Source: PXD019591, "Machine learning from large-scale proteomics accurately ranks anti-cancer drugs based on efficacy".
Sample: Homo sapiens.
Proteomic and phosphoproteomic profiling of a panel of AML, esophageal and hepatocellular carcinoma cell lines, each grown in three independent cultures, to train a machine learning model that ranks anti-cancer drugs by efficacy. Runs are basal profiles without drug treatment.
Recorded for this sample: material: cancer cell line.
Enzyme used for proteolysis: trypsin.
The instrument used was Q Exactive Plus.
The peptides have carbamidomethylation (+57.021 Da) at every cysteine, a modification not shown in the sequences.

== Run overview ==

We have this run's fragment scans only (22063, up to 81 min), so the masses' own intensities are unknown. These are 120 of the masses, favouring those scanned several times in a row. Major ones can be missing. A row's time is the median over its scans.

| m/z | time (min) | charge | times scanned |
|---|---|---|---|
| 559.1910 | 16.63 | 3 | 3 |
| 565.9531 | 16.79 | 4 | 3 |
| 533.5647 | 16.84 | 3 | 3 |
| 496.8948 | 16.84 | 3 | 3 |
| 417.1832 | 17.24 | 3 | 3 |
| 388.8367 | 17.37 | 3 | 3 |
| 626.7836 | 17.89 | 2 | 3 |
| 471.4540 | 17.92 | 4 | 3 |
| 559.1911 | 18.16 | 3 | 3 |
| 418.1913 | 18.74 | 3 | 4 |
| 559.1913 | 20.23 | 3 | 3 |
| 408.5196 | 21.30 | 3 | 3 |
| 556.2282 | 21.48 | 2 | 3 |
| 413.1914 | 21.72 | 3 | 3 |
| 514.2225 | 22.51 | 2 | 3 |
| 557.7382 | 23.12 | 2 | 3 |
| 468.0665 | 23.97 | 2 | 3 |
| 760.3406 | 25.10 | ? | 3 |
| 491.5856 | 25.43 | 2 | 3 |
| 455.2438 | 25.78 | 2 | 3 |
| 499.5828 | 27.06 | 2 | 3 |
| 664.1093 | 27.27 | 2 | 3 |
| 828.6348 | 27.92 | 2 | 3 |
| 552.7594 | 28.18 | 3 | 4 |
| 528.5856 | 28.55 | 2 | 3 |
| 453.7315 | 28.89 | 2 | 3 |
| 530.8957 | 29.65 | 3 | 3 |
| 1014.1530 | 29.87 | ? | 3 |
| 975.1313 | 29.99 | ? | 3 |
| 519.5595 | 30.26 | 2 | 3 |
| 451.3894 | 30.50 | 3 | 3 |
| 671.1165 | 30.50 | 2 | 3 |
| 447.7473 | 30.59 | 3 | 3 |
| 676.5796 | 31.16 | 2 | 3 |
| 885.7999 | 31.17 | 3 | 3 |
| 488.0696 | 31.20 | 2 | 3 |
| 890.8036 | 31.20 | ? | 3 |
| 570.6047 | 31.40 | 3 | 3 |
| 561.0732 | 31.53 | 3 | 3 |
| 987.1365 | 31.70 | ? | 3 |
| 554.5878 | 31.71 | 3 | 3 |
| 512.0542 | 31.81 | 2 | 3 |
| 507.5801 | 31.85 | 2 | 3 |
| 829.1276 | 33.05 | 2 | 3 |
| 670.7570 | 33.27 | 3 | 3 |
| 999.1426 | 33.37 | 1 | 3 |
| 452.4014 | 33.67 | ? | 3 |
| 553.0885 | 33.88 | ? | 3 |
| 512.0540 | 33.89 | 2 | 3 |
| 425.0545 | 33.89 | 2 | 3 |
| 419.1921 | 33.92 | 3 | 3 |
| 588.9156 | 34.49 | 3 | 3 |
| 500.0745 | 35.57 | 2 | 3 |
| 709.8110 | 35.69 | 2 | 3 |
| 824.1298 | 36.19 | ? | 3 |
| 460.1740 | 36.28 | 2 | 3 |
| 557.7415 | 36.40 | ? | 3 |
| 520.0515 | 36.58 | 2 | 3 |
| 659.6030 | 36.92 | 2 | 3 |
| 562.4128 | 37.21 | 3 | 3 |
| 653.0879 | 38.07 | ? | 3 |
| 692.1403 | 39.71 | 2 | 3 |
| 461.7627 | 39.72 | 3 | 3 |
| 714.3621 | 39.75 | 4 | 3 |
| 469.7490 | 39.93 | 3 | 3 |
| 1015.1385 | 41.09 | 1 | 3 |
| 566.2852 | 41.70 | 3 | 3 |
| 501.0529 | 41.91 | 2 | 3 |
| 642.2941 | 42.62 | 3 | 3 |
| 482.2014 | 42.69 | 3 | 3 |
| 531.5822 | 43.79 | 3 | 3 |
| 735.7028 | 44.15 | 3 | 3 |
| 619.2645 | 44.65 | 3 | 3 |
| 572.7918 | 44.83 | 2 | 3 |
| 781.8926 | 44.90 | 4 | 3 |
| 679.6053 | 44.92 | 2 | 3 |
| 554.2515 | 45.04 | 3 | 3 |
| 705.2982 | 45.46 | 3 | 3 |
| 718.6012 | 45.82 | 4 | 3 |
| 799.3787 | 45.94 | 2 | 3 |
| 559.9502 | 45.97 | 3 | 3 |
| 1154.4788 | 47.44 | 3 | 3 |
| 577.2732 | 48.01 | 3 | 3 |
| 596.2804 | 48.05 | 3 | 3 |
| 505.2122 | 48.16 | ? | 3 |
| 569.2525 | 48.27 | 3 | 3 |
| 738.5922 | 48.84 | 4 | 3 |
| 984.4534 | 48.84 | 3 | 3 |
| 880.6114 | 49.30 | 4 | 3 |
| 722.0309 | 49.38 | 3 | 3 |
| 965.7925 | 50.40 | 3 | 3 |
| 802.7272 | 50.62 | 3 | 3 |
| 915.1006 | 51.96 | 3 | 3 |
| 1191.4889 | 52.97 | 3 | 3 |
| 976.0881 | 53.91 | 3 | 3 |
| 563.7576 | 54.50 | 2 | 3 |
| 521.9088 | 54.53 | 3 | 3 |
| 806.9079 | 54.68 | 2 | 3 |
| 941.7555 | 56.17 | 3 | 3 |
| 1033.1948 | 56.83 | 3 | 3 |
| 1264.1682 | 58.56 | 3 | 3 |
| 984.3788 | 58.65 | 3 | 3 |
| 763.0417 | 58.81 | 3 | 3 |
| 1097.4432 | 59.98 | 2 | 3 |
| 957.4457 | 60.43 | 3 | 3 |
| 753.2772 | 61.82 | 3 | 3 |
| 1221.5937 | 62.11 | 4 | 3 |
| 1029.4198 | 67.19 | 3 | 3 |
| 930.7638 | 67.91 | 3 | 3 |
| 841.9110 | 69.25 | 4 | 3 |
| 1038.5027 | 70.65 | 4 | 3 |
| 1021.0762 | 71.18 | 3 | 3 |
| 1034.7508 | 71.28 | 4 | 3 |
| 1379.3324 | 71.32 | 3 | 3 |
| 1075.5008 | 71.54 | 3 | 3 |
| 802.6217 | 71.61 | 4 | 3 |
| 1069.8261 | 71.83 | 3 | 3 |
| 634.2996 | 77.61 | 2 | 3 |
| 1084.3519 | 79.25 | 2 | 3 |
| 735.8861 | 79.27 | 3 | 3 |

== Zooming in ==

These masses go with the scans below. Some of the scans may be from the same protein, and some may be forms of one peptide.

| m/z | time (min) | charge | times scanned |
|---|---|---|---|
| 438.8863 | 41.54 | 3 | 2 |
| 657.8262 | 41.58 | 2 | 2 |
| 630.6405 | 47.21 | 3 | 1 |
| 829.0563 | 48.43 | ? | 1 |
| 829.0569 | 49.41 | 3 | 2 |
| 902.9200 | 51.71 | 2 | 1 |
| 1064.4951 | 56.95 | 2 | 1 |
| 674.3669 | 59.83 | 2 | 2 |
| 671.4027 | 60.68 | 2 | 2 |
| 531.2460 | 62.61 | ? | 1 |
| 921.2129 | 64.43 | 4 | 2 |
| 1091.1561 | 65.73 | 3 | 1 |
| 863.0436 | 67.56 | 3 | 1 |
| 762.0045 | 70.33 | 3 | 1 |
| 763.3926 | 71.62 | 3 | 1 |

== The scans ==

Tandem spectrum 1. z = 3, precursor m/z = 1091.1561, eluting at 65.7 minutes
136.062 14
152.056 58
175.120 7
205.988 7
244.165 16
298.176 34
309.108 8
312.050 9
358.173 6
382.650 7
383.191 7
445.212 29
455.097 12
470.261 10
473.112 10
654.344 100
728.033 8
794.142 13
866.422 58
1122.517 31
Fragment matches: y6 (654.344); y8 (866.422); b3 (298.176); b4 (445.212); y2 (244.165); y4 (470.261); int(GLPD) (383.191)
Putative peptide: [+42.0106]-AALM[+15.9949]TPGTGAPPAPGDFSGEGS[+79.9663]QGLPDPSPEPK (25%); else [+42.0106]-AALM[+15.9949]T[+79.9663]PGTGAPPAPGDFSGEGSQGLPDPSPEPK (20%); else [+42.0106]-AALM[+15.9949]TPGTGAPPAPGDFS[+79.9663]GEGSQGLPDPSPEPK (10%)
Protein: Thymidine phosphorylase (TYMP, P19971), if the peptide is right

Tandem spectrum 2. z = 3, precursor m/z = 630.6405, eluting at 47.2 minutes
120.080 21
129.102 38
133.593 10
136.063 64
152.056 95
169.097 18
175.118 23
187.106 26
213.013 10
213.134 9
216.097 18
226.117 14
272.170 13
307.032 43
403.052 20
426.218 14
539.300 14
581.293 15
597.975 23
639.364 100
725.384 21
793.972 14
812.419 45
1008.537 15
Fragment matches: y12++ (639.364); y16++ (812.419); int(VS) (187.106); parent-H3PO4+++ (597.975); y1 (175.118); y14++ (725.384); b2-H3PO4 (169.097); y10 (1008.537); y4 (426.218); y5 (539.300)
Putative peptide: S[+79.9663]VSSGDLRPMGIALGGHR (80%)
Protein: Ubiquitin carboxyl-terminal hydrolase 21 (USP21, Q9UK80), if the peptide is right

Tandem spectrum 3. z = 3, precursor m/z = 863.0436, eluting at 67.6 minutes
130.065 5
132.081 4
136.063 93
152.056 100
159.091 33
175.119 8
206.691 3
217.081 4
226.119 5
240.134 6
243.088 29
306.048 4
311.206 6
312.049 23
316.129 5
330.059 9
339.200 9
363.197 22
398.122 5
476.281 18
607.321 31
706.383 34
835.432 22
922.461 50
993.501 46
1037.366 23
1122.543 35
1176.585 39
Fragment matches: y8 (922.461); y9 (993.501); y10 (1122.543); y6 (706.383); imm(W) (159.091); y5 (607.321); b8 (1037.366); y7 (835.432); y3 (363.197); y4 (476.281); y1 (175.119); int(WE) (316.129); int(SE) (217.081)
Putative peptide: GQRDSS[+79.9663]YYWEIEASEVMLSTR (35%); else GQRDS[+79.9663]SYYWEIEASEVMLSTR (35%); else GQRDSSYY[+79.9663]WEIEASEVMLSTR (15%); else GQRDSSY[+79.9663]YWEIEASEVMLSTR (10%)
Protein: RAF proto-oncogene serine/threonine-protein kinase (RAF1, P04049)

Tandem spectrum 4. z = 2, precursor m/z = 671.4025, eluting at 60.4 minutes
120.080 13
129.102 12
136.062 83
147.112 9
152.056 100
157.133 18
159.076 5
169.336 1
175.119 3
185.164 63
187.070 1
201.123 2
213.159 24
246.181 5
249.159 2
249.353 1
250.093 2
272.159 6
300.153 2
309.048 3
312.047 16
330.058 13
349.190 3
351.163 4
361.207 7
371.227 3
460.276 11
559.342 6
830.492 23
Fragment matches: a2 (185.164); b2 (213.159); y8 (830.492); y1-H2O (129.102); y4 (460.276); y1 (147.112); y3 (361.207); y5 (559.342); int(LSA) (272.159); y2 (246.181); int(SALV) (371.227); int(EGL) (300.153)
Putative peptide: LVEGLSALVVDVK (99%)
Protein: Thymidine phosphorylase (TYMP, P19971)

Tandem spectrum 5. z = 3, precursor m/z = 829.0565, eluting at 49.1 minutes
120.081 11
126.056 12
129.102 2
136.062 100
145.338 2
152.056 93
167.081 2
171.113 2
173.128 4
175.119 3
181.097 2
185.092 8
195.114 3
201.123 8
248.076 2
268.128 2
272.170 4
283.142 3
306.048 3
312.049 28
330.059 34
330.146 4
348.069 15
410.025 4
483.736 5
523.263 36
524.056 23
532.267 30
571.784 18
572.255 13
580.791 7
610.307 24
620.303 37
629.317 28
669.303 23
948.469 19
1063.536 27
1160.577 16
Fragment matches: y12-H2O++ (620.303); y10-H2O++ (523.263); y10++ (532.267); y12++ (629.317); y10 (1063.536); y5 (610.307); y9-H2O (948.469); y11-H2O++ (571.784); y11 (1160.577); imm(F) (120.081); y11++ (580.791); y9++ (483.736); int(PMT) (330.146); y1 (175.119)
Putative peptide: IPMTPTSSFVS[+79.9663]PPPPTASPHSNR (65%); else IPMT[+79.9663]PTSSFVSPPPPTASPHSNR (10%)
Protein: Interferon regulatory factor 2-binding protein 2 (IRF2BP2, Q7Z5L9), if the peptide is right

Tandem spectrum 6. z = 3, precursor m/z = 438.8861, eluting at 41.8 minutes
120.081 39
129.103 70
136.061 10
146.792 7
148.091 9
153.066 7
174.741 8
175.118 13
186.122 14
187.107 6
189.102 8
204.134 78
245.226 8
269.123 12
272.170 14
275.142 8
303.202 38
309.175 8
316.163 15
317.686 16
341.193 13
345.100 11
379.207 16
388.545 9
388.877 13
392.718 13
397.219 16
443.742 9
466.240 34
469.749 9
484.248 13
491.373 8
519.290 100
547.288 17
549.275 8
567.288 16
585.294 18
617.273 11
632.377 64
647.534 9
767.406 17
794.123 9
Fragment matches: y5-H3PO4 (519.290); y2 (204.134); y1-H2O (129.103); y6-H3PO4 (632.377); imm(F) (120.081); y3 (303.202); b6-H2O (466.240); b7 (585.294); b9-H3PO4 (767.406); b7-H2O (567.288); b5 (397.219); b5-H2O (379.207); b2 (186.122); b6 (484.248); int(GGPG) (269.123); y5 (617.273); y2-NH3 (187.107)
Putative peptide: KGGPGSTLS[+79.9663]FVGK (99%)
Protein: Telomerase RNA component interacting RNase (TRIR, Q9BQ61)

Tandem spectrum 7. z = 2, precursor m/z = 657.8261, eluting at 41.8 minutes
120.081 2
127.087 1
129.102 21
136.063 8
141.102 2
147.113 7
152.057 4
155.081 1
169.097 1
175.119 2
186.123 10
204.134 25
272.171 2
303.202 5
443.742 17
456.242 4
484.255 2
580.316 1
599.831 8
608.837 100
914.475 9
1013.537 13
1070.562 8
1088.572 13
Fragment matches: parent-H3PO4++ (608.837); y2 (204.134); y1-H2O (129.102); b11-H3PO4 (1013.537); y12-H3PO4 (1088.572); b2 (186.123); b10-H3PO4 (914.475); b12-H3PO4 (1070.562); y1 (147.113); y3 (303.202); int(PGSTL) (456.242); imm(F) (120.081); b6 (484.255); int(GP) (155.081); b2-NH3 (169.097); int(GP-CO) (127.087)
Putative peptide: KGGPGSTLS[+79.9663]FVGK (45%); else KGGPGST[+79.9663]LSFVGK (45%); else KGGPGS[+79.9663]TLSFVGK (10%)
Protein: Telomerase RNA component interacting RNase (TRIR, Q9BQ61)

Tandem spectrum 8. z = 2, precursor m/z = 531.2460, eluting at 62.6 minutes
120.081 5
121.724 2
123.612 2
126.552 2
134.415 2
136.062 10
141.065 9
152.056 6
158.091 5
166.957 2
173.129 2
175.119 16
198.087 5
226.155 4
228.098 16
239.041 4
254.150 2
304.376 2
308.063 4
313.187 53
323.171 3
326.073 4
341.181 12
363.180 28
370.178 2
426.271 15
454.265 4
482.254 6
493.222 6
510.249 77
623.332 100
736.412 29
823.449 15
Fragment matches: y5 (623.332); y4 (510.249); y6 (736.412); y3 (363.180); b3-H3PO4 (228.098); y1 (175.119); y7 (823.449); b4-H3PO4 (341.181); b2-H3PO4 (141.065); parent-H3PO4++ (482.254); y4-NH3 (493.222); imm(F) (120.081); y1-NH3 (158.091); b5-H3PO4 (454.265); b3-H2O (308.063); b3 (326.073); b2 (239.041)
Putative peptide: S[+79.9663]ASLLFGMR (99%)
Protein: Amyloid beta precursor protein binding family B member 1 (APBB1, O00213)

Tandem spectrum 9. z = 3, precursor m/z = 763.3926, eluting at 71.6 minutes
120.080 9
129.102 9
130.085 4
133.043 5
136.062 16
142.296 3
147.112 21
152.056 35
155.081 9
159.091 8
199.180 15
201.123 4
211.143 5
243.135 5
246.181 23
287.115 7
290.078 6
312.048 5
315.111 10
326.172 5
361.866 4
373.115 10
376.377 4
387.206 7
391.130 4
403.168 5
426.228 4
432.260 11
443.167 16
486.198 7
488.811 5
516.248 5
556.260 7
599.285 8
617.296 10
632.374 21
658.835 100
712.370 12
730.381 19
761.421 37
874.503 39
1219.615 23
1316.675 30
Fragment matches: y11++ (658.835); y7 (874.503); y6 (761.421); y11 (1316.675); y2 (246.181); y10 (1219.615); y5 (632.374); y1 (147.112); b6 (730.381); int(PGCQ) (443.167); a2 (199.180); b6-H2O (712.370); y3 (432.260); int(CET-H2O) (373.115); b5 (617.296); int(PGC) (315.111); y1-H2O (129.102); int(PG) (155.081); b5-H2O (599.285); imm(W) (159.091); b3 (387.206); int(CE) (290.078); b4 (516.248); int(LE) (243.135); imm(C(cam)) (133.043); y1-NH3 (130.085); int(CET) (391.130); int(SL) (201.123)
Putative peptide: LLCETLLEPGCQLESLWVK (99%)
Protein: Ribonuclease inhibitor (RNH1, P13489)

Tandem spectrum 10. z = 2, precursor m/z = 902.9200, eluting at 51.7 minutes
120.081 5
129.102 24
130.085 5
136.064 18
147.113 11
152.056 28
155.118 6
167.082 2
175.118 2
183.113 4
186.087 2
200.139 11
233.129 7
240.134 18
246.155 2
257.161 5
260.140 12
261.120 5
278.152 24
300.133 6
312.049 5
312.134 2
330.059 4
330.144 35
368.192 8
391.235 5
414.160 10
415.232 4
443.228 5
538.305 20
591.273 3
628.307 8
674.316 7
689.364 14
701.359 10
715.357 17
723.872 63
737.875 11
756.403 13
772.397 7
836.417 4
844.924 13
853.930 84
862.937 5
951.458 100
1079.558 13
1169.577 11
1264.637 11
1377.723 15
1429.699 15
Fragment matches: y9 (951.458); parent-H3PO4++ (853.930); y14-H3PO4++ (723.872); b3-H3PO4 (330.144); y1-H2O (129.102); y2 (278.152); y4 (538.305); b14-H3PO4++ (715.357); y13 (1377.723); b14-H3PO4 (1429.699); y13++ (689.364); y10 (1079.558); b7-H3PO4 (756.403); y2-H2O (260.140); y1 (147.113); y12 (1264.637); b12-H3PO4 (1169.577); int(PGGSD) (414.160); b6-H3PO4 (628.307); a2 (233.129); y15-H3PO4++ (772.397); b4-H3PO4 (443.228); y1-NH3 (130.085); b2 (261.120); imm(F) (120.081); y3 (391.235); int(QK) (257.161); int(GQ) (186.087)
Putative peptide: YPS[+79.9663]LGQKPGGSDFLMK (99%)
Protein: Alpha-endosulfine (ENSA, O43768)

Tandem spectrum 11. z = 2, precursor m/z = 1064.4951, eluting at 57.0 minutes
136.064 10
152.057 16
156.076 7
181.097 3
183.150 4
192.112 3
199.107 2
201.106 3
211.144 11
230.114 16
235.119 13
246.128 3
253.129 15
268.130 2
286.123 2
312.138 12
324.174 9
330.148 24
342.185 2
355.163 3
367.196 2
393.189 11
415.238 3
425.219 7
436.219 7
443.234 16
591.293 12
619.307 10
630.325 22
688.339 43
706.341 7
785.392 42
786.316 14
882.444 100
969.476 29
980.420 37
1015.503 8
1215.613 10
Fragment matches: y9-H3PO4 (882.444); y7-H3PO4 (688.339); y8-H3PO4 (785.392); y9 (980.420); y10-H3PO4 (969.476); int(PMT) (330.148); b4 (443.234); y2 (253.129); y7 (786.316); y2-H2O (235.119); y6-H3PO4 (591.293); int(PMT-H2O) (312.138); y4-H3PO4 (393.189); b2 (211.144); y12-H3PO4 (1215.613); int(PTSSFV) (619.307); b3-H2O (324.174); parent-H3PO4++ (1015.503); y1 (156.076); b4-H2O (425.219); a2 (183.150); a4 (415.238); int(TP-H2O) (181.097); b3 (342.185); int(PPTA) (367.196); int(TP) (199.107)
Putative peptide: IPMTPTSSFVSPPPPTAS[+79.9663]PH (95%)
Protein: Interferon regulatory factor 2-binding protein 2 (IRF2BP2, Q7Z5L9)

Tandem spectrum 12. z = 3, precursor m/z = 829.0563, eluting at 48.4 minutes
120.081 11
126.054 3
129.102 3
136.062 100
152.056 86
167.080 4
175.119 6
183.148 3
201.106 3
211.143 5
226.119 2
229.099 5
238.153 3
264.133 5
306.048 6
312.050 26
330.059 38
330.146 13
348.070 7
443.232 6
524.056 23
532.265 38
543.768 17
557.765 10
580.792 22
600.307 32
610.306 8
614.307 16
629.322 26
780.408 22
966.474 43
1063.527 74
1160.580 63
Against scan 11, the neutral mass is about 357.17 Da heavier. Recurring here: scan 11's b2 and b4. Moved by the same mass: scan 11's y2 to 610.306 (y5 here).
Fragment matches: y10 (1063.527); y11 (1160.580); y9 (966.474); y10++ (532.265); y12++ (629.322); y11++ (580.792); int(PMT) (330.146); imm(F) (120.081); y5 (610.306); b4 (443.232); y1 (175.119); int(PM) (229.099); b2 (211.143); int(PM-CO) (201.106); a2 (183.148)
Putative peptide: IPMTPTSSFVS[+79.9663]PPPPTASPHSNR (80%)
Protein: Interferon regulatory factor 2-binding protein 2 (IRF2BP2, Q7Z5L9), if the peptide is right

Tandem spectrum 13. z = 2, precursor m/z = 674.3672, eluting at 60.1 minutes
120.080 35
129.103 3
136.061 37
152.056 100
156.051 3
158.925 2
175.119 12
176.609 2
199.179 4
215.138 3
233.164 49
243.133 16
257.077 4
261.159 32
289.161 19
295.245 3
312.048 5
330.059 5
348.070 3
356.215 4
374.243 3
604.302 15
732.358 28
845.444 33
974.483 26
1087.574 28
Fragment matches: a2 (233.164); imm(F) (120.080); y7 (845.444); b2 (261.159); y9 (1087.574); y6 (732.358); y8 (974.483); y2 (289.161); int(LE) (243.133); y5 (604.302); y1 (175.119); int(LLE) (356.215); b3 (374.243); int(LE-CO) (215.138)
Putative peptide: FLLELQISN[+0.9840]NR (90%); else FLLELQISNN[+0.9840]R (5%)
Protein: Ribonuclease inhibitor (RNH1, P13489)

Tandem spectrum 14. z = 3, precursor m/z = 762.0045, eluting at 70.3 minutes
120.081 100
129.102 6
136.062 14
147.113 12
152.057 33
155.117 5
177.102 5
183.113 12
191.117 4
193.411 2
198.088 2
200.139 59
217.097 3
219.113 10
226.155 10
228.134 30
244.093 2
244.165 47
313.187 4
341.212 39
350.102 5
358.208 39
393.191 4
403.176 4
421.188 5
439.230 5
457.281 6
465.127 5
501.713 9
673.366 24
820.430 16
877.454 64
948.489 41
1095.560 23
Fragment matches: imm(F) (120.081); y8-H3PO4 (877.454); a2 (200.139); y2 (244.165); y9-H3PO4 (948.489); y3 (358.208); b2 (228.134); y6-H3PO4 (673.366); y10-H3PO4 (1095.560); y7-H3PO4 (820.430); y1 (147.113); int(AF) (219.113); y2-H2O (226.155); y1-H2O (129.102); y4 (457.281); int(DSM[+15.9949]D) (465.127); int(DSM[+15.9949]) (350.102); y8-H3PO4++ (439.230); int(AF-CO) (191.117); int(DQ) (244.093)
Putative peptide: NLIDSM[+15.9949]DQSAFAGFS[+79.9663]FVNPK (99%)
Protein: Protein kinase C delta type (PRKCD, Q05655)

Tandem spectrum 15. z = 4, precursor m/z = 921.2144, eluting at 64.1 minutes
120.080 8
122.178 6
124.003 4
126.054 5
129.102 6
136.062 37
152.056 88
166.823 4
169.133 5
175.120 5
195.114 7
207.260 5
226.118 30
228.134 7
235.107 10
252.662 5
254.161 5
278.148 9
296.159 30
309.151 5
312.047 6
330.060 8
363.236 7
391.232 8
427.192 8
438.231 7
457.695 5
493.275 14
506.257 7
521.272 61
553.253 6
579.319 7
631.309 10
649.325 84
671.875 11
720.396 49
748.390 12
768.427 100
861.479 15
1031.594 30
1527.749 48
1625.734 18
Fragment matches: y6 (649.325); int(PPTPQ) (521.272); y14++ (720.396); b16-H3PO4 (1527.749); int(PPT) (296.159); y10 (1031.594); b16 (1625.734); y8 (861.479); y7 (748.390); y13++ (671.875); y6-H2O (631.309); int(PPT-H2O) (278.148); imm(F) (120.080); int(PPPV) (391.232); int(PPPVN[+0.9840]) (506.257); y4 (438.231); y1-H2O (129.102)
Putative peptide: LGS[+79.9663]DFGSSRPAASLAQPPTPQPPPVN[+0.9840]GILVPNGFSK (40%); else LGSDFGSSRPAAS[+79.9663]LAQPPTPQPPPVNGILVPNGFSK at M+1 (5%)
Protein: Interferon regulatory factor 2-binding protein 2 (IRF2BP2, Q7Z5L9), if the peptide is right

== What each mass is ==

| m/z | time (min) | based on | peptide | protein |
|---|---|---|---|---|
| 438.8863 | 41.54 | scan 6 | KGGPGSTLS[+79.9663]FVGK | TRIR |
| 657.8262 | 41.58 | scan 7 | KGGPGSTLS[+79.9663]FVGK (site uncertain) | TRIR |
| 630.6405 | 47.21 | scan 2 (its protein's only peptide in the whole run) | S[+79.9663]VSSGDLRPMGIALGGHR (uncertain) | USP21, if the peptide is right (rests on one peptide) |
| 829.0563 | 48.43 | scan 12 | IPMTPTSSFVS[+79.9663]PPPPTASPHSNR (uncertain) | IRF2BP2, if the peptide is right |
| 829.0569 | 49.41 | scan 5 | IPMTPTSSFVS[+79.9663]PPPPTASPHSNR (uncertain) | IRF2BP2, if the peptide is right |
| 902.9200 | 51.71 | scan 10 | YPS[+79.9663]LGQKPGGSDFLMK | ENSA |
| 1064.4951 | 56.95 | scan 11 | IPMTPTSSFVSPPPPTAS[+79.9663]PH | IRF2BP2 |
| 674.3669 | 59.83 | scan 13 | FLLELQISN[+0.9840]NR (site uncertain) | RNH1 |
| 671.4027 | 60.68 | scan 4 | LVEGLSALVVDVK | TYMP |
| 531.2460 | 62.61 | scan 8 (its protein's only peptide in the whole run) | S[+79.9663]ASLLFGMR | APBB1 (rests on one peptide) |
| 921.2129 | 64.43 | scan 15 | LGS[+79.9663]DFGSSRPAASLAQPPTPQPPPVN[+0.9840]GILVPNGFSK (only a guess) | IRF2BP2, if the peptide is right |
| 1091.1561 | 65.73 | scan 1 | [+42.0106]-AALM[+15.9949]TPGTGAPPAPGDFSGEGS[+79.9663]QGLPDPSPEPK (only a guess) | TYMP, if the peptide is right |
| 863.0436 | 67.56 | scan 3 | GQRDSS[+79.9663]YYWEIEASEVMLSTR (site uncertain) | RAF1 |
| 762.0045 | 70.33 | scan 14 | NLIDSM[+15.9949]DQSAFAGFS[+79.9663]FVNPK | PRKCD |
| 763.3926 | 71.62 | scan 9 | LLCETLLEPGCQLESLWVK | RNH1 |

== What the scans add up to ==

- Scans 9 and 13: 2 peptides of Ribonuclease inhibitor (RNH1, P13489). These scans cover residues 303-321 and 342-352 of its 461 residues.